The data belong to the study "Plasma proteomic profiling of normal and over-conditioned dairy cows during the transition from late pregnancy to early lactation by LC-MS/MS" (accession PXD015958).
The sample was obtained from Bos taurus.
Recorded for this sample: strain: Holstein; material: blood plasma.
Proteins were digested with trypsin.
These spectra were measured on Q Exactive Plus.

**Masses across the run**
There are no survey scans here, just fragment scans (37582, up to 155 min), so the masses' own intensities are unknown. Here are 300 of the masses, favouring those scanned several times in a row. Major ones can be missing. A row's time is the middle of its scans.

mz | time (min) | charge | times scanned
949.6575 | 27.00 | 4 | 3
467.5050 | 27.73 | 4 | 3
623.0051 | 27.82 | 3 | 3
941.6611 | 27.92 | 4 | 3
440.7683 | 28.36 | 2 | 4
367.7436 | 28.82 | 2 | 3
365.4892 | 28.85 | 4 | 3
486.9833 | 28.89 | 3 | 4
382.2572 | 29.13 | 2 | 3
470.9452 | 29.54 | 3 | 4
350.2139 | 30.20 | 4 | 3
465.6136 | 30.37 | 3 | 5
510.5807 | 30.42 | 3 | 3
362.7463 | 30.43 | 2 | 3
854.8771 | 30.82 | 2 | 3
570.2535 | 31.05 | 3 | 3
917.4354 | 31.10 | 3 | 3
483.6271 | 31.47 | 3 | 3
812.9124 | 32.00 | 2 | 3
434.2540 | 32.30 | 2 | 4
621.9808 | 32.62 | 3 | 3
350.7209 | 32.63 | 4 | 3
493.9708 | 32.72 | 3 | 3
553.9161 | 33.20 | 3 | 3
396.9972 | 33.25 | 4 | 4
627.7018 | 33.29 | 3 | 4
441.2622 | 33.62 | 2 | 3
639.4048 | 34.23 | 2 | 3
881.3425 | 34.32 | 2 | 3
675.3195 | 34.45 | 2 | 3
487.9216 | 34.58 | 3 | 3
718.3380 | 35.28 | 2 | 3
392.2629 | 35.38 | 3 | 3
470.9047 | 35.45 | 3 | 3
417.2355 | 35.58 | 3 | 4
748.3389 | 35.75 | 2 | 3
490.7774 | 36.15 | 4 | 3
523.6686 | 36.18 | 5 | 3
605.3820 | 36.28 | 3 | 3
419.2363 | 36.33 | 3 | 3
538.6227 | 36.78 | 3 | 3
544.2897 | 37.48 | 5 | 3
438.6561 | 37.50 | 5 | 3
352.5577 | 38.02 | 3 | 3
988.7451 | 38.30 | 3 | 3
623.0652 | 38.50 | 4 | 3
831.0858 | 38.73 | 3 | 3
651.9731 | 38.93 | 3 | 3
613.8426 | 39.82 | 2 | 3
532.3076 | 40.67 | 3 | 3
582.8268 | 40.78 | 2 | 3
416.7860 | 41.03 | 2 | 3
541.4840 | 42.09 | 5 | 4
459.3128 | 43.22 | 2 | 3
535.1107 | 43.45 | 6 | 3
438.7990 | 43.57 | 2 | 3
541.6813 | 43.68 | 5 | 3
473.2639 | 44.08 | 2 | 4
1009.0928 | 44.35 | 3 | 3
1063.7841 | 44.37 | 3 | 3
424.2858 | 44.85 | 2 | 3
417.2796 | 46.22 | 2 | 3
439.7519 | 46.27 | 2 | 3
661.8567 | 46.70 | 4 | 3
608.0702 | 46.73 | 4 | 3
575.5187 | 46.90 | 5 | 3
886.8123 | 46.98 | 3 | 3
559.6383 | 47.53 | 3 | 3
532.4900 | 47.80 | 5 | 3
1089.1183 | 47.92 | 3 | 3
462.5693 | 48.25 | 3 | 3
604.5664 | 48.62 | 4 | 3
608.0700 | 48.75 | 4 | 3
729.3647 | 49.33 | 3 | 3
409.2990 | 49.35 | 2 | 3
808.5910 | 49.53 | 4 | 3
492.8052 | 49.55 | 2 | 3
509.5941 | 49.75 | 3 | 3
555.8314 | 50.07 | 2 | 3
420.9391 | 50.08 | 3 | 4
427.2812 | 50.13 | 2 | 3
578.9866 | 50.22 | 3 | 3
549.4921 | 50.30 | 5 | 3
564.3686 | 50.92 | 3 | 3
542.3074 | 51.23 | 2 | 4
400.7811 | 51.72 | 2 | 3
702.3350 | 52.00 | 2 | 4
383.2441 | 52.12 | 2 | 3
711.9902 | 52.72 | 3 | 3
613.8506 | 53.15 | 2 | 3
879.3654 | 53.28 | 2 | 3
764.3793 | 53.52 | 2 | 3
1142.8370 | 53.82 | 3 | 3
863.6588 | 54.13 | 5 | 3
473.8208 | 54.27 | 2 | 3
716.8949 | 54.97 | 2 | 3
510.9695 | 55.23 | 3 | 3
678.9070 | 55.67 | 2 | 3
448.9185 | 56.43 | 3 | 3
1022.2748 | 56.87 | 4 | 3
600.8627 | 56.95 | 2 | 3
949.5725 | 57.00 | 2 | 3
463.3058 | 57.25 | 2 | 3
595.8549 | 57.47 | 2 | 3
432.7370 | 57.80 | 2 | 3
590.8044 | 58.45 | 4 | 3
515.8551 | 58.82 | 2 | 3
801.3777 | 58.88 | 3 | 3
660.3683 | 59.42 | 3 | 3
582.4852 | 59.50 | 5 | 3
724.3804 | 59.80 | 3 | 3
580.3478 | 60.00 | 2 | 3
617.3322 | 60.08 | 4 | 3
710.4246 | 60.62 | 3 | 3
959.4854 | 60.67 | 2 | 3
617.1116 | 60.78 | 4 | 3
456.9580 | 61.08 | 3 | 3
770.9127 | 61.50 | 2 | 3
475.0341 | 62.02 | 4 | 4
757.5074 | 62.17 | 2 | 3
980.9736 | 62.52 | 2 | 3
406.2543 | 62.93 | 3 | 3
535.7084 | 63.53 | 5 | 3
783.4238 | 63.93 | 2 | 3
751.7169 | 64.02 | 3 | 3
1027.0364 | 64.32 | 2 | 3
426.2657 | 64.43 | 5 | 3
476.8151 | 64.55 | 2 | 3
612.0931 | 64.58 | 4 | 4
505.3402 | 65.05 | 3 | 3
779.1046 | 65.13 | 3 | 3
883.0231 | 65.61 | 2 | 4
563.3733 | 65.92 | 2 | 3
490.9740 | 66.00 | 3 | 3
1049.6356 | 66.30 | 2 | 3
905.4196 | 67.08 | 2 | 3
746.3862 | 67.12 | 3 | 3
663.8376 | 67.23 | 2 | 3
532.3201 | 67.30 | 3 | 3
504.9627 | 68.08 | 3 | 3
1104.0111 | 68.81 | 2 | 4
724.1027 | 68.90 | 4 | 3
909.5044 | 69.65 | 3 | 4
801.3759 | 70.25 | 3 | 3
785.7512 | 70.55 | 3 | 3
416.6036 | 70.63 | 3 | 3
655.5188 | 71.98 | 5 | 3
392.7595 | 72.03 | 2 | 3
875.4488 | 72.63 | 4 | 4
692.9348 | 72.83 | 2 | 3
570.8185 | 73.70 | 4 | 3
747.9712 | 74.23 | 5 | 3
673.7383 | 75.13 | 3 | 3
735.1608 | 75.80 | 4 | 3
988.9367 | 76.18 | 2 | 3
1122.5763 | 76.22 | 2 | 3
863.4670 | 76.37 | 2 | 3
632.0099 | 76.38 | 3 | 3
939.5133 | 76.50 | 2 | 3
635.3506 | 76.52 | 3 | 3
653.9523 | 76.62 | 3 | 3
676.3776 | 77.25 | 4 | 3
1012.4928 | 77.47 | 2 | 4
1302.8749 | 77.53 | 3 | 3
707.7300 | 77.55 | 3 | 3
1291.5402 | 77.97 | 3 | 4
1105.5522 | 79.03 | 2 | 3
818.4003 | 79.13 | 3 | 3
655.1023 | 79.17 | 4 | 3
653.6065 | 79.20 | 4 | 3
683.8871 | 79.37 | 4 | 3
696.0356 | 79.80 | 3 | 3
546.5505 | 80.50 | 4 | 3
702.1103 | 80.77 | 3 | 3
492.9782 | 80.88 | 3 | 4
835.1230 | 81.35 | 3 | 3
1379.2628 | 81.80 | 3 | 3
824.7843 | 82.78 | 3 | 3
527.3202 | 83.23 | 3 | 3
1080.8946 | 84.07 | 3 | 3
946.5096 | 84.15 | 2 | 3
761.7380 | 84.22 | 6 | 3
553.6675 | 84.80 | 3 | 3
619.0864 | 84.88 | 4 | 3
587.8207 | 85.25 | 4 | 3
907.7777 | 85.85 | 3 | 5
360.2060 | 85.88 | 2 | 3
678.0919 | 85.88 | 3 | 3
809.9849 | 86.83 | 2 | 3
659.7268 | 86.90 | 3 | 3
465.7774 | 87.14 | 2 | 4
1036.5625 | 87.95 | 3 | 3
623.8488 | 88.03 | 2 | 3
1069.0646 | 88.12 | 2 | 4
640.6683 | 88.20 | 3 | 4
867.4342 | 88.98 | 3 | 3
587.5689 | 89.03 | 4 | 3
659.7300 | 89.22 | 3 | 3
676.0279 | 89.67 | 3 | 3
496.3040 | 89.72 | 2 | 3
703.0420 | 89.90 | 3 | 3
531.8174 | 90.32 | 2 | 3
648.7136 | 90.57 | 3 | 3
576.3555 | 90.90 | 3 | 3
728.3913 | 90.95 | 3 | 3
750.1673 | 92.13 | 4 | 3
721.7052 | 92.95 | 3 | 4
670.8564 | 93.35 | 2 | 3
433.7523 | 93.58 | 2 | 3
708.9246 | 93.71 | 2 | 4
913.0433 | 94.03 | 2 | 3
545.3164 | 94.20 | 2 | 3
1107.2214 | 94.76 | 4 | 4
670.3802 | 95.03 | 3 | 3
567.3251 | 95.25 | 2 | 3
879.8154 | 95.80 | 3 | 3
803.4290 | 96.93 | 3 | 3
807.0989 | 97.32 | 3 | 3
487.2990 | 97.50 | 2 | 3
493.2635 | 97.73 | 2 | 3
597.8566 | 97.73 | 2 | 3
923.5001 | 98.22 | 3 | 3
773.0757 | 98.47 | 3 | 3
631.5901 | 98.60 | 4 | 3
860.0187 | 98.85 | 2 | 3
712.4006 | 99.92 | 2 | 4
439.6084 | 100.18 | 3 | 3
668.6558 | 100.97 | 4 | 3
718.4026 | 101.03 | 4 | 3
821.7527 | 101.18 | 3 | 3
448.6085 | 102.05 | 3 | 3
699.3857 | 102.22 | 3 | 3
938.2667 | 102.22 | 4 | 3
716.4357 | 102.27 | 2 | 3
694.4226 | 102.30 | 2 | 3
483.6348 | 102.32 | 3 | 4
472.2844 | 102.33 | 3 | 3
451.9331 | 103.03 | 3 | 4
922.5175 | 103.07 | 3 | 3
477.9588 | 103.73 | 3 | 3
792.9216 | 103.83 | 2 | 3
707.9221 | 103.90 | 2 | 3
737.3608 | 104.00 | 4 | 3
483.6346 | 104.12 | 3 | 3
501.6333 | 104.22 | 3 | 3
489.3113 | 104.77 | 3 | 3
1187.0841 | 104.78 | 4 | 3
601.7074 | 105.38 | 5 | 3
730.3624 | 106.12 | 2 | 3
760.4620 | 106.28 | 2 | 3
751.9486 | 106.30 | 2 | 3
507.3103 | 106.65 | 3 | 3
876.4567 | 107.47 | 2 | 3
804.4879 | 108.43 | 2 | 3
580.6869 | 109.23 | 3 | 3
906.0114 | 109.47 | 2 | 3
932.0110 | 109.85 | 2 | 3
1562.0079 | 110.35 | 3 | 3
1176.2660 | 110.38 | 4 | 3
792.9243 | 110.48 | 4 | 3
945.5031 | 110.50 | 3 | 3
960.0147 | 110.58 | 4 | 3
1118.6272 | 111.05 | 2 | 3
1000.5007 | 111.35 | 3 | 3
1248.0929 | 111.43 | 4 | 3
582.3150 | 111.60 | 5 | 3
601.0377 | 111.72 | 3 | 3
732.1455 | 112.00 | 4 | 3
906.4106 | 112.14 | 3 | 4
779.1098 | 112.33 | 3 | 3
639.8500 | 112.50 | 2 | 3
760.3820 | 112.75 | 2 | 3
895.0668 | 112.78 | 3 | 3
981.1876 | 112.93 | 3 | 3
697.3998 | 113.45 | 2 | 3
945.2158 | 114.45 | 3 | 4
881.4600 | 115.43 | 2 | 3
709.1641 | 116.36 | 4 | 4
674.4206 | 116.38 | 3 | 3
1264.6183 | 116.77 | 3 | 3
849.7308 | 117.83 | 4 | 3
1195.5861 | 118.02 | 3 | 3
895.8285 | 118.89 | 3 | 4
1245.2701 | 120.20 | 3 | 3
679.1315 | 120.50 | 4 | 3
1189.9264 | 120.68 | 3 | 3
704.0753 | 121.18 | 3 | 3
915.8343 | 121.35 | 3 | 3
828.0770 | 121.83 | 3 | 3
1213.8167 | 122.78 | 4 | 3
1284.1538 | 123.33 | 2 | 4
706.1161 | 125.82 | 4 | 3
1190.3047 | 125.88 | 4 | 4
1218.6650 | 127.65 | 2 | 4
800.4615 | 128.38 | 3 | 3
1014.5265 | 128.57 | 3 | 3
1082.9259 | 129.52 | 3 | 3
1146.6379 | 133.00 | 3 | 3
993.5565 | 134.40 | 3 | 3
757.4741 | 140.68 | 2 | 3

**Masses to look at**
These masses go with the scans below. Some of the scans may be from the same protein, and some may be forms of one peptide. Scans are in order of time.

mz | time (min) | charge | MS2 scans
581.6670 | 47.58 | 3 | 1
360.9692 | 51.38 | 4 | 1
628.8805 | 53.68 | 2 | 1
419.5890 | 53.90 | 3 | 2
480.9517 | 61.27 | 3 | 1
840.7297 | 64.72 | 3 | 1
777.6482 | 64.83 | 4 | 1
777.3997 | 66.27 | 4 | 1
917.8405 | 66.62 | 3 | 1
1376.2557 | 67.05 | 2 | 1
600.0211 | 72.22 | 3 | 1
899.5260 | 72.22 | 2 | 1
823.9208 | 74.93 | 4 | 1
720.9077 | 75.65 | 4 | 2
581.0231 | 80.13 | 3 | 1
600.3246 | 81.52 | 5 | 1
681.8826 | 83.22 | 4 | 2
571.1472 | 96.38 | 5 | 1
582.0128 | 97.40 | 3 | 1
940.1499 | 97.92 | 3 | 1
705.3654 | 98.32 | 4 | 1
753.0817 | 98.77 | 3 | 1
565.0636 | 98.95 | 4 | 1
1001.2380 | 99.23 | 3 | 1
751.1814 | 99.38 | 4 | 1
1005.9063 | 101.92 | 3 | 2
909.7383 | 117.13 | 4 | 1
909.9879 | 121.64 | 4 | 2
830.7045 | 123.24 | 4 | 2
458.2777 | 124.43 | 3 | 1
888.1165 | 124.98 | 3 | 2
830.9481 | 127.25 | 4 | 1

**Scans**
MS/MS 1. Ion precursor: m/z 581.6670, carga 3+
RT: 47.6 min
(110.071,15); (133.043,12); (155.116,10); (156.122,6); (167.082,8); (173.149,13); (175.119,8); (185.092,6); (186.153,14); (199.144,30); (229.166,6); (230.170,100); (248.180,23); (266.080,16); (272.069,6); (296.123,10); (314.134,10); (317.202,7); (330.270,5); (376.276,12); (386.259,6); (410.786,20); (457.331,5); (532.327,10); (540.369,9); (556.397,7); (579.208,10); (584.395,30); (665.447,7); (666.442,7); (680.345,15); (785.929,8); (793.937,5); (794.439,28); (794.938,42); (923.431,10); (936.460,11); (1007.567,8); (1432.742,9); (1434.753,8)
What it could be:
1. (tmt)-SFTDQDSK(tmt)K(tmt) (0.65)
Peak assignments: 230.17: intact tag, 317.20: b1, 376.28: y1, 410.79: y3^2, 532.33: y5^2, 680.35: b4, 923.43: b6

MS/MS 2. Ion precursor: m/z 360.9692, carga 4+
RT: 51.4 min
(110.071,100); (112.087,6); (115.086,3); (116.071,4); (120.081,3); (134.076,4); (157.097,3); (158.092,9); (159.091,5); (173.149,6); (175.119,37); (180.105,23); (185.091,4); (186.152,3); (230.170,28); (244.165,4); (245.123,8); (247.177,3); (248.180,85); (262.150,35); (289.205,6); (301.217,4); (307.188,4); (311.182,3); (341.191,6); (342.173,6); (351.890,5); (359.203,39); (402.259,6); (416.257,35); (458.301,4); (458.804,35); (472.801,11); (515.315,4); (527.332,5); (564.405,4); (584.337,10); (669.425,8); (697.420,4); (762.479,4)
What it could be:
1. (tmt)-QVLLNGVQPSR selected as M+1 (0.30)
Peak assignments: 112.09: imm(R-NH3), 158.09: y1-NH3, 175.12: y1, 180.11: y3^2, 230.17: intact tag, 245.12: y2-NH3, 262.15: y2, 341.19: y3-H2O, 342.17: y3-NH3, 359.20: y3

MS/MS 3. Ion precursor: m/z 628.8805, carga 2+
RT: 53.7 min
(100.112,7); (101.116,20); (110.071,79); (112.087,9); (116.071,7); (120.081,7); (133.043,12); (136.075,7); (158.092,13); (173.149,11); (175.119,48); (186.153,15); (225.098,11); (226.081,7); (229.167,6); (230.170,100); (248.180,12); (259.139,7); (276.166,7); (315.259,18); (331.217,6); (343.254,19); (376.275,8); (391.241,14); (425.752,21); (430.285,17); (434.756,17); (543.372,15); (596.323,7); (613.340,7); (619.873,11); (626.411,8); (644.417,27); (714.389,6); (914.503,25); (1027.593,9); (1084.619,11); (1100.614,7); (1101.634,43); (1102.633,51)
What it could be:
1. (tmt)-ISLTHSLTR (0.99)
Peak assignments: 110.07: imm(H), 112.09: imm(R-NH3), 158.09: y1-NH3, 175.12: y1, 225.10: int. HS, 230.17: intact tag, 259.14: y2-NH3, 276.17: y2, 315.26: a1, 343.25: b1, 391.24: b5^2, 425.75: b6-H2O^2, 430.29: b2, 434.76: b6^2, 543.37: b3, 613.34: y5, 619.87: precursor-H2O^2, 626.41: b4-H2O, 644.42: b4, 714.39: y6, 914.50: y8

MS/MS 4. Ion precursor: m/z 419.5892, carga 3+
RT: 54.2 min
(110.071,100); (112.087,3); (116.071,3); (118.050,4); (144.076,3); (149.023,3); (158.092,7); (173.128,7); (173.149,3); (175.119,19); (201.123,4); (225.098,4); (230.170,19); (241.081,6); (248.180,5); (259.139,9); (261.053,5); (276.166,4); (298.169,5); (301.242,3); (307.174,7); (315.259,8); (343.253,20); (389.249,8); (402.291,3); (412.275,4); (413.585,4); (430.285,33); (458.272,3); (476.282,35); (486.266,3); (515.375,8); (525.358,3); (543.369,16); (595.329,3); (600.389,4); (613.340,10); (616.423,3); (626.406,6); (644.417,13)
The same neutral mass as scan 3, at another charge and at about the same time. The peaks in common include scan 3's b1, b2, b3, b4, y1, y2 and y5.
What it could be:
1. (tmt)-ISLTHSLTR (0.99)
Peak assignments: 110.07: imm(H), 112.09: imm(R-NH3), 158.09: y1-NH3, 173.13: int. SL-CO, 175.12: y1, 201.12: int. SL, 225.10: int. HS, 230.17: intact tag, 259.14: y2-NH3, 276.17: y2, 298.17: y5-H2O^2, 307.17: y5^2, 315.26: a1, 343.25: b1, 389.25: y3, 402.29: a2, 412.28: b2-H2O, 413.59: precursor-H2O^3, 430.29: b2, 458.27: y4-H2O, 476.28: y4, 515.38: a3, 525.36: b3-H2O, 543.37: b3, 595.33: y5-H2O, 613.34: y5, 616.42: a4, 626.41: b4-H2O, 644.42: b4

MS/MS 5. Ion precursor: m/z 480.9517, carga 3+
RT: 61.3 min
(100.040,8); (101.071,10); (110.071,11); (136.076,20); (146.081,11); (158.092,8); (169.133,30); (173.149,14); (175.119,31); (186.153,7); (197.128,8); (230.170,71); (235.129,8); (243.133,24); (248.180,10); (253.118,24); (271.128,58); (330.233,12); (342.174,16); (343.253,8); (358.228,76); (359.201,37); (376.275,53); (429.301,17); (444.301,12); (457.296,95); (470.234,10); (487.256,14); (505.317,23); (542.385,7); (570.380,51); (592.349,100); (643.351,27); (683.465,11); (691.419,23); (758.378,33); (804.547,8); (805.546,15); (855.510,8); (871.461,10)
What it could be:
1. (tmt)-QVLLN(deam)GVQPSR (0.99)
Peak assignments: 101.07: imm(Q), 158.09: y1-NH3, 175.12: y1, 230.17: intact tag, 235.13: y4-H2O^2, 330.23: a1, 342.17: y3-NH3, 358.23: b1, 359.20: y3, 429.30: a2, 457.30: b2, 470.23: y4-NH3, 487.26: y4, 542.39: a3, 570.38: b3, 643.35: y6, 683.47: b4, 758.38: y7, 855.51: b6, 871.46: y8

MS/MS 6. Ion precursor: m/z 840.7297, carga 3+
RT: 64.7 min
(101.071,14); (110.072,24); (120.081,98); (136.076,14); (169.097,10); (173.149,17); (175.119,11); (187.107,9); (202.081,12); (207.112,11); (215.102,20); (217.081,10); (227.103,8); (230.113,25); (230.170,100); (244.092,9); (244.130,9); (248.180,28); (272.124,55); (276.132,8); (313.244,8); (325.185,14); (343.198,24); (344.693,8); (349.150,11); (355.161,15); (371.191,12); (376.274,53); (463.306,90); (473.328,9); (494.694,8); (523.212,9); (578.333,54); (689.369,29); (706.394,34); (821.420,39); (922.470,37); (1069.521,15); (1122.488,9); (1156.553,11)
What it could be:
1. VDGVTQSSSNFQNSFTDQDSK(tmt) (0.99)
Peak assignments: 101.07: imm(Q), 120.08: imm(F), 187.11: a2, 202.08: int. SN, 215.10: b2, 217.08: int. TD, 230.11: int. TQ, 230.17: intact tag, 244.09: int. DQ, 244.13: a3, 272.12: b3, 276.13: int. FQ, 343.20: a4, 344.69: y4-H2O^2, 349.15: int. SNF, 371.19: b4, 376.27: y1, 463.31: y2, 578.33: y3, 689.37: y4-NH3, 706.39: y4, 821.42: y5, 922.47: y6, 1069.52: y7, 1122.49: b11, 1156.55: y8

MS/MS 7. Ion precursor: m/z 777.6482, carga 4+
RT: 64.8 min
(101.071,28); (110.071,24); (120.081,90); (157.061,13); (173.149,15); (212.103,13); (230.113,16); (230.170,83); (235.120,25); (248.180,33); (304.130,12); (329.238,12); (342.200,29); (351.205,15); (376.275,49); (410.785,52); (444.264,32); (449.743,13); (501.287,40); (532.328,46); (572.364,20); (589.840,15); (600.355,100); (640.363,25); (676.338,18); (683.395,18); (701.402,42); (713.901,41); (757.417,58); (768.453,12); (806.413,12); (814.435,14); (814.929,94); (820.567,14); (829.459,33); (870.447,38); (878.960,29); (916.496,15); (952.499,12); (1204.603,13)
What it could be:
1. (tmt)-VDGVTQSSSNFQN(deam)SFTDQDSK(tmt)K(tmt) (0.85)
2. (tmt)-VDGVTQSSSNFQ(deam)NSFTDQDSK(tmt)K(tmt) (0.10)
The doubt is over which residue is modified.
Peak assignments (first sequence): 101.07: imm(Q), 120.08: imm(F), 212.10: int. TQ-H2O, 230.11: int. TQ, 230.17: intact tag, 329.24: b1, 376.28: y1, 410.79: y3^2, 444.26: b2, 501.29: b3, 532.33: y5^2, 589.84: y6^2, 600.36: b4, 640.36: y7^2, 683.40: b5-H2O, 701.40: b5, 713.90: y8^2, 757.42: y9^2, 806.41: y10-NH3^2, 814.93: y10^2, 820.57: y3, 829.46: b6, 870.45: y11-NH3^2, 878.96: y11^2, 916.50: b7, 952.50: y12^2, 1204.60: b10

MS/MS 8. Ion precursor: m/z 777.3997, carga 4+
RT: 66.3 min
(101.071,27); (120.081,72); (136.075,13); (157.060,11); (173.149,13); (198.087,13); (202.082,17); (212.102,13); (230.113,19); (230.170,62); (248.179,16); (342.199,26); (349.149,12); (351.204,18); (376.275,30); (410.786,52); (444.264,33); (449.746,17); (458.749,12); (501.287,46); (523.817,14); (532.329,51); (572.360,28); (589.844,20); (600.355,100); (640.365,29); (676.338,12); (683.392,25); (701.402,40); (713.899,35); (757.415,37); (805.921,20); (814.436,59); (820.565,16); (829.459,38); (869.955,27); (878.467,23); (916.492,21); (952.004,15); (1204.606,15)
Against scan 7, the neutral mass is about 0.99 Da lighter. Shared peaks include that scan's y1, y3, y3^2, y5^2, y6^2, y7^2, y8^2 and y9^2. Shifted by that mass, divided by the ion's charge: that scan's y10^2 to 814.44, y11^2 to 878.47, y12^2 to 952.00.
What it could be:
1. (tmt)-VDGVTQSSSNFQNSFTDQDSK(tmt)K(tmt) (0.99)
Peak assignments: 101.07: imm(Q), 120.08: imm(F), 202.08: int. SN, 212.10: int. TQ-H2O, 230.11: int. TQ, 230.17: intact tag, 349.15: int. SNF, 376.28: y1, 410.79: y3^2, 444.26: b2, 501.29: b3, 523.82: y5-NH3^2, 532.33: y5^2, 572.36: a4, 589.84: y6^2, 600.36: b4, 640.37: y7^2, 683.39: b5-H2O, 701.40: b5, 713.90: y8^2, 757.42: y9^2, 805.92: y10-NH3^2, 814.44: y10^2, 820.57: y3, 829.46: b6, 869.96: y11-NH3^2, 878.47: y11^2, 916.49: b7, 952.00: y12^2, 1204.61: b10

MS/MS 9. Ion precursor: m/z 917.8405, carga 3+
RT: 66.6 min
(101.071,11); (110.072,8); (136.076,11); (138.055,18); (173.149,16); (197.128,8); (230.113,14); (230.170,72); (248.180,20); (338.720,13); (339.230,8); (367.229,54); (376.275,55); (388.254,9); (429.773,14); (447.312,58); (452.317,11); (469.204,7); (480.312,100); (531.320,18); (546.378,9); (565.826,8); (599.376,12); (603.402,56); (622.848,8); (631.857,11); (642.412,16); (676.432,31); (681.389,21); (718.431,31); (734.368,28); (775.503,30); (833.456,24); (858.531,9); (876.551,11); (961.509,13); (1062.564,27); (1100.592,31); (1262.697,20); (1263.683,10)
What it could be:
1. (tmt)-HIPVVTQGSNVQSLTQDDGVAK(tmt) (0.99)
Peak assignments: 101.07: imm(Q), 110.07: imm(H), 197.13: int. PV, 230.11: int. TQ, 230.17: intact tag, 338.72: b4^2, 339.23: a1, 367.23: b1, 376.28: y1, 388.25: b5^2, 429.77: b6-H2O^2, 447.31: y2, 452.32: a2, 480.31: b2, 531.32: b8^2, 546.38: y3, 565.83: b9-H2O^2, 603.40: y4, 622.85: b10-H2O^2, 631.86: b10^2, 676.43: b4, 681.39: b11^2, 718.43: y5, 775.50: b5, 833.46: y6, 858.53: b6-H2O, 876.55: b6, 961.51: y7, 1062.56: y8, 1262.70: b10

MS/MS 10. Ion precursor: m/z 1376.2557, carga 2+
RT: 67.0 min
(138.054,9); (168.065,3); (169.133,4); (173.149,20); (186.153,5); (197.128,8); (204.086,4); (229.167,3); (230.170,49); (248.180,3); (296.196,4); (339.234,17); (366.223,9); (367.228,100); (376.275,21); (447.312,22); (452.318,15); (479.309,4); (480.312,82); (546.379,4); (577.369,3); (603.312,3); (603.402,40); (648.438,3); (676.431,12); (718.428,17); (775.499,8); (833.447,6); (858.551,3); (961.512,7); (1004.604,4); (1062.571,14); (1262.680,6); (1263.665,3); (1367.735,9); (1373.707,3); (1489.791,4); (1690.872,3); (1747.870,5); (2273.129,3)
The same neutral mass as scan 9, in a different charge state and at about the same time. Recurring here: scan 9's y1, y2, y3, y4, y5, y6, y7 and y8.
What it could be:
1. (tmt)-HIPVVTQGSNVQSLTQDDGVAK(tmt) (0.99)
Peak assignments: 169.13: int. PV-CO, 197.13: int. PV, 230.17: intact tag, 296.20: int. PVV, 339.23: a1, 367.23: b1, 376.28: y1, 447.31: y2, 452.32: a2, 480.31: b2, 546.38: y3, 577.37: b3, 603.40: y4, 648.44: a4, 676.43: b4, 718.43: y5, 775.50: b5, 833.45: y6, 961.51: y7, 1004.60: b7, 1062.57: y8, 1367.74: precursor-NH3^2, 1373.71: y11-NH3, 1489.79: y12, 1690.87: y14

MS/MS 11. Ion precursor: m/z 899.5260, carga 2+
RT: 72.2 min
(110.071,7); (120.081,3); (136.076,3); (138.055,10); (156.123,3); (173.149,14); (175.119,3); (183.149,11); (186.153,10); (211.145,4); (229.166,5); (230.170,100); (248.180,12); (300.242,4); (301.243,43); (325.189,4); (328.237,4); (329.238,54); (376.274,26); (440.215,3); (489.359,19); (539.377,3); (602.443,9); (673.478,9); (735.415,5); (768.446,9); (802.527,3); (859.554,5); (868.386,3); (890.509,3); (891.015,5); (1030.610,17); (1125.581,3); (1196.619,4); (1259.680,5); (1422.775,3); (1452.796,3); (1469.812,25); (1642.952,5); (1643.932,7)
What it could be:
1. (tmt)-VPINDGNGEAILK(tmt) (0.99)
Peak assignments: 183.15: int. PI-CO, 211.15: int. PI, 230.17: intact tag, 301.24: a1, 325.19: int. PIN, 329.24: b1, 376.27: y1, 440.22: int. PIND, 489.36: y2, 539.38: b3, 602.44: y3, 673.48: y4, 735.42: y12^2, 768.45: b5, 802.53: y5, 859.55: y6, 890.51: precursor-H2O^2, 891.02: precursor-NH3^2, 1030.61: y8, 1125.58: b9, 1196.62: b10, 1259.68: y10, 1422.78: b12, 1452.80: y12-NH3, 1469.81: y12

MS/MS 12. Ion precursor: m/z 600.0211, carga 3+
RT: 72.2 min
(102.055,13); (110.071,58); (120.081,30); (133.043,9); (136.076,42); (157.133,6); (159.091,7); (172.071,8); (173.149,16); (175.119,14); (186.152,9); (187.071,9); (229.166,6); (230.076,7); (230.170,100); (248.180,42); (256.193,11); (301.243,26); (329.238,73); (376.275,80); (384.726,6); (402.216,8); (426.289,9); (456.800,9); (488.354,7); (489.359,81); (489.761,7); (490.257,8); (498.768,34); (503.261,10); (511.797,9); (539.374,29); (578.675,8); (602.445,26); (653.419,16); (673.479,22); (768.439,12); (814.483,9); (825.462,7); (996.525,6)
The same neutral mass as scan 11, at another charge and at about the same time. The peaks in common include that scan's b1, b3, b5, y1, y2, y3 and y4.
What it could be:
1. (tmt)-VPINDGNGEAILK(tmt) (0.99)
Peak assignments: 102.06: imm(E), 172.07: int. GN, 187.07: int. GE, 230.08: int. ND, 230.17: intact tag, 301.24: a1, 329.24: b1, 376.28: y1, 426.29: b2, 489.36: y2, 539.37: b3, 602.45: y3, 653.42: b4, 673.48: y4, 768.44: b5, 825.46: b6, 996.53: b8

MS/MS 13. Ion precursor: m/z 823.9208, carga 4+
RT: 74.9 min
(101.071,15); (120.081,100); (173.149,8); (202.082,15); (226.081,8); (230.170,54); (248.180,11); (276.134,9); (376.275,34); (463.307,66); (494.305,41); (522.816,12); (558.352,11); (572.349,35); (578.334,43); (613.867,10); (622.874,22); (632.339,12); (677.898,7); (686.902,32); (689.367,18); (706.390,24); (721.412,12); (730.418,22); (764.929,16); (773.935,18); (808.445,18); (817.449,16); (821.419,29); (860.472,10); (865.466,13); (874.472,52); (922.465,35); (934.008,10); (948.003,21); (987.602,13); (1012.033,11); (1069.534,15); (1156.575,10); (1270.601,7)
Relative to scan 6, this peptide measures about 772.49 Da heavier. Recurring here: scan 6's y1, y2, y3, y4, y5, y6, y7 and y8. Moved by the same mass: that scan's b2 to 987.60 (b4 here).
What it could be:
1. (tmt)-WK(tmt)VDGVTQSSSNFQNSFTDQDSK(tmt) (0.90)
2. (tmt)-K(tmt)WVDGVTQSSSNFQNSFTDQDSK(tmt) (0.05)
The peaks leave doubt about the order of one residue pair.
Peak assignments (first sequence): 101.07: imm(Q), 120.08: imm(F), 202.08: int. SN, 230.17: intact tag, 276.13: int. FQ, 376.28: y1, 463.31: y2, 494.31: b4^2, 522.82: b5^2, 572.35: b6^2, 578.33: y3, 613.87: b7-H2O^2, 622.87: b7^2, 677.90: b8-H2O^2, 686.90: b8^2, 689.37: y4-NH3, 706.39: y4, 721.41: b9-H2O^2, 730.42: b9^2, 764.93: b10-H2O^2, 773.94: b10^2, 808.45: b11-H2O^2, 817.45: b11^2, 821.42: y5, 865.47: b12-H2O^2, 874.47: b12^2, 922.47: y6, 948.00: b13^2, 987.60: b4, 1012.03: b14^2, 1069.53: y7, 1156.58: y8, 1270.60: y9

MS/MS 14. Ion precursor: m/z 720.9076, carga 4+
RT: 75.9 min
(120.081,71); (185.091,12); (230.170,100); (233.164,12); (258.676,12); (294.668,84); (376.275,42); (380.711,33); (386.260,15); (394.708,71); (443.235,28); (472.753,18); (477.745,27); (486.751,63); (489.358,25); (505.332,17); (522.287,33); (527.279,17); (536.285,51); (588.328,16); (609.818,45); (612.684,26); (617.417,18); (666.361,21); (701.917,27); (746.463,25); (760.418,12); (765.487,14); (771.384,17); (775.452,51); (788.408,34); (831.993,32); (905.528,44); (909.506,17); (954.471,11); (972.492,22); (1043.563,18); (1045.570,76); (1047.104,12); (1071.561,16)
What it could be:
1. (tmt)-RSDAEPSVFLFK(tmt)PSDEQLK(tmt) (0.99)
Peak assignments: 120.08: imm(F), 185.09: int. PS, 230.17: intact tag, 294.67: b3^2, 376.28: y1, 394.71: b5^2, 443.24: b6^2, 477.75: b7-H2O^2, 486.75: b7^2, 489.36: y2, 505.33: int. FK(tmt), 527.28: b8-H2O^2, 536.29: b8^2, 588.33: b3, 609.82: b9^2, 612.68: b12^3, 617.42: y3, 666.36: b10^2, 701.92: y8^2, 746.46: y4, 760.42: a5, 765.49: int. FLFK(tmt), 771.38: b5-NH3, 775.45: y9^2, 788.41: b5, 831.99: y10^2, 905.53: y11^2, 972.49: b7, 1043.56: a8, 1045.57: y7, 1047.10: y14^2, 1071.56: b8

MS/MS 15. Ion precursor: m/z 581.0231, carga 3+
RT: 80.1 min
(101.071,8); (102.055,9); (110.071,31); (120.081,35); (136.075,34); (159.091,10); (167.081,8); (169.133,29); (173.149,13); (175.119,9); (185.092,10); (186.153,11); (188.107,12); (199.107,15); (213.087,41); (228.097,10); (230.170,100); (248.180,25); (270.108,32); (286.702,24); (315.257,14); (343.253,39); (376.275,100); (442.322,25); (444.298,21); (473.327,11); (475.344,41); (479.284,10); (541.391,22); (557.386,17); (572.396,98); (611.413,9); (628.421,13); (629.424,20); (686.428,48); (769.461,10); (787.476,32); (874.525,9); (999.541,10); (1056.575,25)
What it could be:
1. (tmt)-ITIETPDGIPVK(tmt) (0.99)
Peak assignments: 102.06: imm(E), 185.09: int. PD-CO, 199.11: int. TP, 213.09: int. PD, 230.17: intact tag, 270.11: int. PDG, 286.70: y3^2, 315.26: a1, 343.25: b1, 376.28: y1, 444.30: b2, 475.34: y2, 557.39: b3, 572.40: y3, 686.43: b4, 769.46: b5-H2O, 787.48: b5, 1056.58: b8

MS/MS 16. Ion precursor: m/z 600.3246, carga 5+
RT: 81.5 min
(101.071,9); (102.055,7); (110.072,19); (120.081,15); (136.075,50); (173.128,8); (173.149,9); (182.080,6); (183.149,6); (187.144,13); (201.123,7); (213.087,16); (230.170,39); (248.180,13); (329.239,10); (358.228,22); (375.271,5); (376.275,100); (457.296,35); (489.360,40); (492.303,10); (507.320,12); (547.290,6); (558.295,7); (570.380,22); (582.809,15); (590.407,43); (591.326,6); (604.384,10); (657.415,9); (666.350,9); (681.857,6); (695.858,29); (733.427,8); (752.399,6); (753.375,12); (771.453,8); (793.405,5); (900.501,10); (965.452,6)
What it could be:
1. (tmt)-QVLSNENTQLNSNN(deam)GYLSTVTIK(tmt) selected as M+1 (0.60)
2. (tmt)-QVLSNENTQLN(deam)SNNGYLSTVTIK(tmt) selected as M+1 (0.10)
3. (tmt)-QVLSNENTQLNSN(deam)NGYLSTVTIK(tmt) selected as M+1 (0.10)
Peak assignments (first sequence): 101.07: imm(Q), 102.06: imm(E), 136.08: imm(Y), 173.13: int. LS-CO, 201.12: int. LS, 230.17: intact tag, 358.23: b1, 376.28: y1, 457.30: b2, 489.36: y2, 570.38: b3, 590.41: y3, 657.42: b4, 771.45: b5, 900.50: b6

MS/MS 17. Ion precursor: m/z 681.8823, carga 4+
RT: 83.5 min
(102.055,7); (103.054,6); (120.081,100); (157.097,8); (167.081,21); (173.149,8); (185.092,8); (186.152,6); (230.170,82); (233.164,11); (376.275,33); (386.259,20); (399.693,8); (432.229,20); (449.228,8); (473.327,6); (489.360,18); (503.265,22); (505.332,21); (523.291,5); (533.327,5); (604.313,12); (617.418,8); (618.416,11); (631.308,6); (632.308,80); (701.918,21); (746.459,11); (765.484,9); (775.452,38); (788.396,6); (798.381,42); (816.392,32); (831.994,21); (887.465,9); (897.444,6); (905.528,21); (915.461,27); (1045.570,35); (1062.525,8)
Against scan 14, this peptide measures about 156.10 Da lighter. Shared peaks include that scan's y2, y3, y4, y7, y8^2, y9^2, y10^2 and y11^2. Moved by the same mass: scan 14's b3 to 432.23 (b2 here), b5 to 632.31 (b4 here), b7 to 816.39 (b6 here), b8 to 915.46 (b7 here).
What it could be:
1. (tmt)-SDAEPSVFLFK(tmt)PSDEQLK(tmt) (0.99)
Peak assignments: 102.06: imm(E), 120.08: imm(F), 157.10: int. PS-CO, 167.08: int. PS-H2O, 185.09: int. PS, 230.17: intact tag, 376.28: y1, 432.23: b2, 489.36: y2, 503.27: b3, 505.33: int. FK(tmt), 523.29: y7^2, 604.31: a4, 617.42: y3, 618.42: int. LFK(tmt), 632.31: b4, 701.92: y8^2, 746.46: y4, 765.48: int. FLFK(tmt), 775.45: y9^2, 788.40: a6, 798.38: b6-H2O, 816.39: b6, 831.99: y10^2, 887.47: a7, 897.44: b7-H2O, 905.53: y11^2, 915.46: b7, 1045.57: y7, 1062.53: b8

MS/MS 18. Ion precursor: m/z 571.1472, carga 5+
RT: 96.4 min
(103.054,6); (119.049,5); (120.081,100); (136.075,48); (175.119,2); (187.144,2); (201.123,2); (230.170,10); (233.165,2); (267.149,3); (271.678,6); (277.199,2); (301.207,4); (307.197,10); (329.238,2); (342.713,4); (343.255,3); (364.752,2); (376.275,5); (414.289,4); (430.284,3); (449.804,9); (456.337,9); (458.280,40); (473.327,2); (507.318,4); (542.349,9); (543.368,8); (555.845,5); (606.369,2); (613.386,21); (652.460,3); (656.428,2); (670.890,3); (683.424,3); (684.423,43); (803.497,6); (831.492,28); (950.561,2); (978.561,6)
What it could be:
1. (tmt)-LLPVGQTVFITIETPDGIPVK(tmt)R (0.90)
Peak assignments: 120.08: imm(F), 175.12: y1, 230.17: intact tag, 343.26: b1, 364.75: y4^2, 449.80: y6^2, 456.34: b2, 507.32: y7^2, 555.85: y8^2, 606.37: y9^2, 652.46: b4, 670.89: y10^2

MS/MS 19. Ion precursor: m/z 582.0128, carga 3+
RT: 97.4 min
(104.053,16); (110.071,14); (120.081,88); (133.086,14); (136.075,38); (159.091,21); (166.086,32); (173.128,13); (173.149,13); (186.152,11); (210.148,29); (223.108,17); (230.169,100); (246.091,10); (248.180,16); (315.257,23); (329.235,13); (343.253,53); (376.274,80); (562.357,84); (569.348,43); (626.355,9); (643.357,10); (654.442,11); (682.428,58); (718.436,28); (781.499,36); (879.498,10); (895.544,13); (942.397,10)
What it could be:
1. (tmt)-IPELVNMGVWK(tmt) (0.99)
Peak assignments: 104.05: imm(M), 159.09: imm(W), 230.17: intact tag, 246.09: int. NM, 315.26: a1, 343.25: b1, 376.27: y1, 562.36: y2, 569.35: b3, 682.43: b4, 718.44: y4, 781.50: b5, 895.54: b6

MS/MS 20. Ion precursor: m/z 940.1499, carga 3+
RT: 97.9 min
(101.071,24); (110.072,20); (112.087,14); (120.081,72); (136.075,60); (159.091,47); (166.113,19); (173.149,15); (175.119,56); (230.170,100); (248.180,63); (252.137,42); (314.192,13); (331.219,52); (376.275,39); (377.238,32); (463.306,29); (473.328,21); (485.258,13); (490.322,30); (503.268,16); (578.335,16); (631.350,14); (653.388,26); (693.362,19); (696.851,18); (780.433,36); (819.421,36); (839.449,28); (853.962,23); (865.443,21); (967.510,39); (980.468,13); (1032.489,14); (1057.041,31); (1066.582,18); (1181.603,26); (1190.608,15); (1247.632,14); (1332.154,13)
What it could be:
1. (tmt)-FLYGEQVDGTAFVIFGVQDGDRR (0.90)
Peak assignments: 101.07: imm(Q), 112.09: imm(R-NH3), 120.08: imm(F), 136.08: imm(Y), 166.11: y2^2, 175.12: y1, 230.17: intact tag, 252.14: y4^2, 314.19: y2-NH3, 331.22: y2, 377.24: b1, 485.26: y4-H2O, 490.32: b2, 503.27: y4, 653.39: b3, 819.42: y15^2, 839.45: b5, 967.51: b6, 1032.49: y9-NH3, 1066.58: b7, 1181.60: b8

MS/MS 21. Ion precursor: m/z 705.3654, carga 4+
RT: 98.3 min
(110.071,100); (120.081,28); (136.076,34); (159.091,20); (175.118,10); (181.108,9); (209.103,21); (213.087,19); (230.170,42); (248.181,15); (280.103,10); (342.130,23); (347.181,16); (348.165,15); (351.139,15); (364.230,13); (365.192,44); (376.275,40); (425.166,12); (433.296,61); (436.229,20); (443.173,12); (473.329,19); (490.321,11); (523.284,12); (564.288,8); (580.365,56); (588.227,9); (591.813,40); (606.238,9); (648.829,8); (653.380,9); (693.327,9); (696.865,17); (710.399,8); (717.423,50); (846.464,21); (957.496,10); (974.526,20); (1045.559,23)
Same neutral mass as scan 20, at another charge and at about the same time. The peaks in common include that scan's b2, b3 and y1.
What it could be:
1. (tmt)-FLYGEQVDGTAFVIFGVQDGDRR (0.60)
Peak assignments: 120.08: imm(F), 136.08: imm(Y), 175.12: y1, 230.17: intact tag, 490.32: b2, 653.38: b3, 710.40: b4

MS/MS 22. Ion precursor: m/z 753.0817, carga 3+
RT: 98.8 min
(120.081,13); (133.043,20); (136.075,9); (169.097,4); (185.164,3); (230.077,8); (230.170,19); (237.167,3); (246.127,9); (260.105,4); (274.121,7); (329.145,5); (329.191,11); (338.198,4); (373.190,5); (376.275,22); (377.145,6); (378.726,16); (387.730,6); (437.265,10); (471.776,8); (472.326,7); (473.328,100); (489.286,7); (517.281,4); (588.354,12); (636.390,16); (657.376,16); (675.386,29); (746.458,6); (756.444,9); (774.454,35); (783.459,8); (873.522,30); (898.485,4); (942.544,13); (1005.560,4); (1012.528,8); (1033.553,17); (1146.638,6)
What it could be:
1. (tmt)-TGTVSVVC(cam)LVNDFYPK(tmt) (0.99)
Peak assignments: 120.08: imm(F), 133.04: imm(C(cam)), 136.08: imm(Y), 230.08: int. ND, 230.17: intact tag, 237.17: y2^2, 246.13: int. C(cam)L-CO, 260.11: int. VC(cam), 274.12: int. C(cam)L, 329.15: int. VND, 373.19: int. VC(cam)L, 376.28: y1, 377.15: int. NDF, 473.33: y2, 489.29: b3, 588.35: b4, 636.39: y3, 657.38: b5-H2O, 675.39: b5, 746.46: a6, 756.44: b6-H2O, 774.45: b6, 783.46: y4, 873.52: b7, 898.49: y5, 1005.56: a8, 1012.53: y6, 1033.55: b8, 1146.64: b9

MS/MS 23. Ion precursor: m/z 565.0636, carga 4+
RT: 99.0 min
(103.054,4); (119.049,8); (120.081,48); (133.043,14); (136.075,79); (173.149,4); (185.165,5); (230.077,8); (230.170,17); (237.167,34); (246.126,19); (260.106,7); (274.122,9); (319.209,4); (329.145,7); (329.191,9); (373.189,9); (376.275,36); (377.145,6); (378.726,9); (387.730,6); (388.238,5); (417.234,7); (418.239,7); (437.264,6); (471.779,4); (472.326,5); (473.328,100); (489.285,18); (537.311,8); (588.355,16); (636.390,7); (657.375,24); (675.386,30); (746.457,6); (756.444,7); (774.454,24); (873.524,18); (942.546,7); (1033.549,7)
The same neutral mass as scan 22, at another charge and at about the same time. The peaks in common include scan 22's b5, b6, b7, b8, y1, y2, y2^2 and y3.
What it could be:
1. (tmt)-TGTVSVVC(cam)LVNDFYPK(tmt) (0.99)
Peak assignments: 120.08: imm(F), 133.04: imm(C(cam)), 136.08: imm(Y), 230.08: int. ND, 230.17: intact tag, 237.17: y2^2, 246.13: int. C(cam)L-CO, 260.11: int. VC(cam), 274.12: int. C(cam)L, 329.15: int. VND, 373.19: int. VC(cam)L, 376.28: y1, 377.15: int. NDF, 388.24: b2, 473.33: y2, 489.29: b3, 588.36: b4, 636.39: y3, 657.38: b5-H2O, 675.39: b5, 746.46: a6, 756.44: b6-H2O, 774.45: b6, 873.52: b7, 1033.55: b8

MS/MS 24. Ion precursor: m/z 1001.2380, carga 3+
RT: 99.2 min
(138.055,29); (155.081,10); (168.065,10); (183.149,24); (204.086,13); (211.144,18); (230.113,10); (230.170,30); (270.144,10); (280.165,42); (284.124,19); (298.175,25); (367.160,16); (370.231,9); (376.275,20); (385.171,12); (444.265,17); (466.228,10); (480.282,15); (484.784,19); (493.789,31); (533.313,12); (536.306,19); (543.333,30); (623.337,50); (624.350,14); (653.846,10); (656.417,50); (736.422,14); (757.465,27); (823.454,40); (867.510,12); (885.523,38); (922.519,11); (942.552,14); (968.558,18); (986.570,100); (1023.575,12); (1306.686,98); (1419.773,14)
What it could be:
1. (tmt)-DVVLTQTPLSLSVIPGETVSISC(cam)K(tmt) (0.99)
Peak assignments: 155.08: int. PG, 183.15: int. PL-CO, 211.14: int. PL, 230.11: int. TQ, 230.17: intact tag, 280.17: int. PLS-H2O, 284.12: int. PGE, 298.18: int. PLS, 376.28: y1, 385.17: int. PGET, 444.27: b2, 536.31: y2, 543.33: b3, 623.34: y3, 653.85: y10^2, 656.42: b4, 736.42: y4, 757.47: b5, 823.45: y5, 867.51: b6-H2O, 885.52: b6, 922.52: y6, 968.56: b7-H2O, 986.57: b7, 1023.58: y7, 1306.69: y10, 1419.77: y11

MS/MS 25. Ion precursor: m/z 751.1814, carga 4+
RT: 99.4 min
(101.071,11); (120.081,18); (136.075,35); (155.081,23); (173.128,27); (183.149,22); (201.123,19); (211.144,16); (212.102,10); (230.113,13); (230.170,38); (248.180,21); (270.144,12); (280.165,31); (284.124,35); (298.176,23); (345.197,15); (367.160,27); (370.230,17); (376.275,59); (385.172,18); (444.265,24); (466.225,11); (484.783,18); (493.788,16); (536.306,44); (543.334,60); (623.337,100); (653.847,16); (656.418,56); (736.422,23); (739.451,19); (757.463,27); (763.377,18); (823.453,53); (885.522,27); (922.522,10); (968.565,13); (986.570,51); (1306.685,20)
The same neutral mass as scan 24, in a different charge state and at about the same time. Shared peaks include that scan's y1, y2, y3, y4, y5, y6, y10 and y10^2.
What it could be:
1. (tmt)-DVVLTQTPLSLSVIPGETVSISC(cam)K(tmt) (0.99)
Peak assignments: 101.07: imm(Q), 155.08: int. PG, 173.13: int. LS-CO, 183.15: int. PL-CO, 201.12: int. LS, 211.14: int. PL, 212.10: int. TQ-H2O, 230.11: int. TQ, 230.17: intact tag, 280.17: int. PLS-H2O, 284.12: int. PGE, 298.18: int. PLS, 345.20: b1, 376.28: y1, 385.17: int. PGET, 444.27: b2, 536.31: y2, 543.33: b3, 623.34: y3, 653.85: y10^2, 656.42: b4, 736.42: y4, 739.45: b5-H2O, 757.46: b5, 823.45: y5, 885.52: b6, 922.52: y6, 968.57: b7-H2O, 986.57: b7, 1306.69: y10

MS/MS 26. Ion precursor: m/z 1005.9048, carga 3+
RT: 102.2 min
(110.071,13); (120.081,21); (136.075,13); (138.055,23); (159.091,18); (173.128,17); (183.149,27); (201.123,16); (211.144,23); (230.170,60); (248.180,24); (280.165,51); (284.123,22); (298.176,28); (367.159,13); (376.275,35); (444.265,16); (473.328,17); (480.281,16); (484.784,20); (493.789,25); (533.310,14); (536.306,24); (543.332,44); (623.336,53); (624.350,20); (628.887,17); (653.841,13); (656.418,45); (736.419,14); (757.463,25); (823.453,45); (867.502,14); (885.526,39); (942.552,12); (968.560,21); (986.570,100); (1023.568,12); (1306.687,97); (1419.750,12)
What it could be:
1. (tmt)-DVVLTQTPLSLSVIPGETVTISC(cam)K(tmt) (0.90)
Peak assignments: 230.17: intact tag, 280.17: int. PLS-H2O, 284.12: int. PGE, 298.18: int. PLS, 376.28: y1, 444.27: b2, 536.31: y2, 543.33: b3, 623.34: y3, 656.42: b4, 736.42: y4, 757.46: b5, 885.53: b6, 968.56: b7-H2O, 986.57: b7

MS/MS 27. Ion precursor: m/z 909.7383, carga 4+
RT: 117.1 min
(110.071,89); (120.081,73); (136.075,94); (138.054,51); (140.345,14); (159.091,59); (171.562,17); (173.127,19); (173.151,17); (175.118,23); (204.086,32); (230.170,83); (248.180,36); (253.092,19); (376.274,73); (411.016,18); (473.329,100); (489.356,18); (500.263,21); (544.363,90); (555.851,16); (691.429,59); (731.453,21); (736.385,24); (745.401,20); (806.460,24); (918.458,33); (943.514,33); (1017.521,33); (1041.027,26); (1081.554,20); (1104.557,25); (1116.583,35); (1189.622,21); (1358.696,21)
What it could be:
1. (tmt)-LESEETVVLEAHGGQGTIQVSVTVHDFPAK(tmt) (0.90)
Peak assignments: 110.07: imm(H), 120.08: imm(F), 230.17: intact tag, 253.09: int. HD, 376.27: y1, 544.36: y3, 691.43: y4, 736.39: y19^3, 806.46: y5, 918.46: b6, 943.51: y6, 1017.52: b7, 1104.56: b19^2, 1116.58: b8, 1358.70: b10

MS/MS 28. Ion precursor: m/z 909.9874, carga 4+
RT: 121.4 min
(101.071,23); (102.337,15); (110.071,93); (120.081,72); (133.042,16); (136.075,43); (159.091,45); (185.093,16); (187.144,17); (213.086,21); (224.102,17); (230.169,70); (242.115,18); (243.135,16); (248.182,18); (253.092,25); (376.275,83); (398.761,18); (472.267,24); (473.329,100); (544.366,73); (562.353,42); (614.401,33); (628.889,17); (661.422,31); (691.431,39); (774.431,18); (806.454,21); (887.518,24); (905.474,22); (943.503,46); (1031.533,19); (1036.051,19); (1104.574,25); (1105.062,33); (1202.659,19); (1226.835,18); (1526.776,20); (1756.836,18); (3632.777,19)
What it could be:
1. (tmt)-LESEETVVLEAHGGQGTIQ(deam)VSVTVHDFPAK(tmt) (0.40)
2. (tmt)-LESEETVVLEAHGGQ(deam)GTIQVSVTVHDFPAK(tmt) (0.35)
3. (tmt)-LESEETVVLEAHGGQGTIQVSVTVHDFPAK(tmt) selected as M+1 (0.10)
Peak assignments (first sequence): 101.07: imm(Q), 110.07: imm(H), 120.08: imm(F), 230.17: intact tag, 243.14: int. LE, 253.09: int. HD, 376.28: y1, 472.27: y6^2, 544.37: y3, 691.43: y4, 806.45: y5, 905.47: precursor-H2O^4, 943.50: y6, 1031.53: b18-H2O^2, 1036.05: y18^2, 1104.57: y19^2, 1105.06: b19^2

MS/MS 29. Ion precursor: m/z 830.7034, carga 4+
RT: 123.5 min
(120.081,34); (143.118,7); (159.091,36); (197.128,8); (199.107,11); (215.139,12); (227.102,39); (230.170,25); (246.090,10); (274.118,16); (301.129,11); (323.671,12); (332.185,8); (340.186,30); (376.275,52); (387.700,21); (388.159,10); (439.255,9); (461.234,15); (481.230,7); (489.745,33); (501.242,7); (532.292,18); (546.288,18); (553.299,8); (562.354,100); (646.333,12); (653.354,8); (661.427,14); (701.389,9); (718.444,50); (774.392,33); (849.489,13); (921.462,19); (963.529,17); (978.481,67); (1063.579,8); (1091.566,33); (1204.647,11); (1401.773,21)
Relative to scan 19, this peptide measures about 1575.77 Da heavier. Recurring here: scan 19's y1, y2 and y4.
What it could be:
1. (tmt)-SSQNQFGILTLSWNIPELVNMGVWK(tmt) (0.99)
Peak assignments: 120.08: imm(F), 159.09: imm(W), 197.13: int. LT-H2O, 199.11: int. PE-CO, 215.14: int. LT, 227.10: int. PE, 230.17: intact tag, 246.09: int. NM, 274.12: int. SW, 301.13: int. WN, 340.19: int. IPE, 376.28: y1, 388.16: int. SWN, 439.26: int. PELV, 501.24: int. LSWN, 532.29: b3, 553.30: int. PELVN, 562.35: y2, 646.33: b4, 661.43: y3, 701.39: y10^2, 718.44: y4, 774.39: b5, 849.49: y5, 921.46: b6, 963.53: y6, 978.48: b7, 1063.58: a8, 1091.57: b8, 1204.65: b9, 1401.77: y10

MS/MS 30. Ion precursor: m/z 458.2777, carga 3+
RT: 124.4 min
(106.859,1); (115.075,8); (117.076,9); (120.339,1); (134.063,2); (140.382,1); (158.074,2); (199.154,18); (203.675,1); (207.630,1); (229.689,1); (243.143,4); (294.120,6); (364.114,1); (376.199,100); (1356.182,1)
What it could be: not identified

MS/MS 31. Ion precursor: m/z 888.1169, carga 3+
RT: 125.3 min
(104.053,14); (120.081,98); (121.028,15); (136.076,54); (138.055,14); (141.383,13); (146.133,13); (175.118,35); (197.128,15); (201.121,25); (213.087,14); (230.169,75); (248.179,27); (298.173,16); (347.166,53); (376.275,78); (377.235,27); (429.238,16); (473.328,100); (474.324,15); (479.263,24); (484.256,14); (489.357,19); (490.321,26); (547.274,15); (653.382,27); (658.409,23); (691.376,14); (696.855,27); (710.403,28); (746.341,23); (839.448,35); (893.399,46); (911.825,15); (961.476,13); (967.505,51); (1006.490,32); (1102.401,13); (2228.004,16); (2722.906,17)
Relative to scan 20, this peptide measures about 156.10 Da lighter. The peaks in common include scan 20's b1, b2, b3, b5, b6 and y1. Moved by the same mass: that scan's y4 to 347.17 (y3 here).
What it could be:
1. (tmt)-FLYGEQVDGTAFVIFGVQDGDR (0.99)
Peak assignments: 120.08: imm(F), 136.08: imm(Y), 175.12: y1, 230.17: intact tag, 347.17: y3, 377.24: b1, 490.32: b2, 653.38: b3, 710.40: b4, 746.34: y7, 839.45: b5, 893.40: y8, 967.51: b6, 1006.49: y9

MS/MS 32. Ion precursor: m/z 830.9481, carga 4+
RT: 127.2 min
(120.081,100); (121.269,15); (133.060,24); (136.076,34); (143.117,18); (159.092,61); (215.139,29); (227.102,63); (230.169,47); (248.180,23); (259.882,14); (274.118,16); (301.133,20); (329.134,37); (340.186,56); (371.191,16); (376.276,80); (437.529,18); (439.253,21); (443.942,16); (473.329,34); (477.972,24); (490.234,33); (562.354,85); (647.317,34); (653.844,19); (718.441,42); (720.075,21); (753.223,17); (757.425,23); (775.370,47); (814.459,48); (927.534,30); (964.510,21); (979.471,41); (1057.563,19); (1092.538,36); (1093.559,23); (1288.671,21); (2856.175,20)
Relative to scan 29, the neutral mass is about 0.98 Da heavier. Recurring here: that scan's y1, y2 and y4. Moved by the same mass: scan 29's b4 to 647.32, b5 to 775.37, b7 to 979.47, b8 to 1092.54.
What it could be:
1. (tmt)-SSQN(deam)QFGILTLSWNIPELVNMGVWK(tmt) (0.80)
2. (tmt)-SSQ(deam)NQFGILTLSWNIPELVNMGVWK(tmt) (0.10)
The doubt is over which residue is modified.
Peak assignments (first sequence): 120.08: imm(F), 159.09: imm(W), 215.14: int. LT, 227.10: int. PE, 230.17: intact tag, 274.12: int. SW, 340.19: int. IPE, 376.28: y1, 439.25: int. PELV, 562.35: y2, 647.32: b4, 718.44: y4, 775.37: b5, 979.47: b7, 1092.54: b8, 1288.67: b10-H2O

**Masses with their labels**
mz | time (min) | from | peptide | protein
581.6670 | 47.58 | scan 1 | (tmt)-SFTDQDSK(tmt)K(tmt) (uncertain) | IGK, if the peptide is right
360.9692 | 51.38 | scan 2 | (tmt)-QVLLNGVQPSR selected as M+1 (only a guess) | C3, if the peptide is right
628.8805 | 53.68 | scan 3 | (tmt)-ISLTHSLTR | C3
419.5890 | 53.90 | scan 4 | (tmt)-ISLTHSLTR | C3
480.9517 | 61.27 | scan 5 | (tmt)-QVLLN(deam)GVQPSR | C3
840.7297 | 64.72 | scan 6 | VDGVTQSSSNFQNSFTDQDSK(tmt) | IGK
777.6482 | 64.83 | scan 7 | (tmt)-VDGVTQSSSNFQN(deam)SFTDQDSK(tmt)K(tmt) (site uncertain) | IGK
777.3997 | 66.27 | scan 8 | (tmt)-VDGVTQSSSNFQNSFTDQDSK(tmt)K(tmt) | IGK
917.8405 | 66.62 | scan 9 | (tmt)-HIPVVTQGSNVQSLTQDDGVAK(tmt) | C3
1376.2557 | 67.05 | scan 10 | (tmt)-HIPVVTQGSNVQSLTQDDGVAK(tmt) | C3
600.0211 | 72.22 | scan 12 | (tmt)-VPINDGNGEAILK(tmt) | C3
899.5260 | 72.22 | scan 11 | (tmt)-VPINDGNGEAILK(tmt) | C3
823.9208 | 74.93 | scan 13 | (tmt)-WK(tmt)VDGVTQSSSNFQNSFTDQDSK(tmt) | IGK
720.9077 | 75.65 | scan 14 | (tmt)-RSDAEPSVFLFK(tmt)PSDEQLK(tmt) | IGK
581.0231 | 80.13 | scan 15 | (tmt)-ITIETPDGIPVK(tmt) | C3
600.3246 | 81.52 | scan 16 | (tmt)-QVLSNENTQLNSNN(deam)GYLSTVTIK(tmt) selected as M+1 (uncertain) | C3
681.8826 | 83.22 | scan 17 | (tmt)-SDAEPSVFLFK(tmt)PSDEQLK(tmt) | IGK
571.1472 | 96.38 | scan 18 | (tmt)-LLPVGQTVFITIETPDGIPVK(tmt)R | C3
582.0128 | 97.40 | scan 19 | (tmt)-IPELVNMGVWK(tmt) | C3
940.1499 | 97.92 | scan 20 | (tmt)-FLYGEQVDGTAFVIFGVQDGDRR | C3
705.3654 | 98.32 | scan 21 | (tmt)-FLYGEQVDGTAFVIFGVQDGDRR (uncertain) | C3, if the peptide is right
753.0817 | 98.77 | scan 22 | (tmt)-TGTVSVVC(cam)LVNDFYPK(tmt) | IGK
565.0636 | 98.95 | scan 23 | (tmt)-TGTVSVVC(cam)LVNDFYPK(tmt) | IGK
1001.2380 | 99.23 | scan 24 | (tmt)-DVVLTQTPLSLSVIPGETVSISC(cam)K(tmt) | a variant or close relative of IGK
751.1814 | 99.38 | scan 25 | (tmt)-DVVLTQTPLSLSVIPGETVSISC(cam)K(tmt) | a variant or close relative of IGK
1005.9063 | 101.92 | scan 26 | (tmt)-DVVLTQTPLSLSVIPGETVTISC(cam)K(tmt) | IGK
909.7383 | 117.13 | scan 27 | (tmt)-LESEETVVLEAHGGQGTIQVSVTVHDFPAK(tmt) | C3
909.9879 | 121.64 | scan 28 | (tmt)-LESEETVVLEAHGGQGTIQ(deam)VSVTVHDFPAK(tmt) (modification uncertain) | C3
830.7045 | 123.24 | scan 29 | (tmt)-SSQNQFGILTLSWNIPELVNMGVWK(tmt) | C3
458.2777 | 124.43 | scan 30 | no label | -
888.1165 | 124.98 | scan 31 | (tmt)-FLYGEQVDGTAFVIFGVQDGDR | C3
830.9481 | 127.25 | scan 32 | (tmt)-SSQN(deam)QFGILTLSWNIPELVNMGVWK(tmt) (site uncertain) | C3

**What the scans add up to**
- Scans 3, 4, 5, 9, 10, 11, 12, 15, 16, 18, 19, 20, 27, 28, 29, 31 and 32: 12 peptides of Complement C3 (C3, Q2UVX4). These scans cover residues 36-65, 67-89, 155-176, 180-204, 258-302, 304-314 and 385-406 of its 1661 residues. Scans 2 and 21 may belong here too.
- Scans 6, 7, 8, 13, 14, 17, 22, 23, 24, 25 and 26: 8 peptides of IGK protein (IGK, Q05B55) or of its close relatives. Scan 1 may belong here too.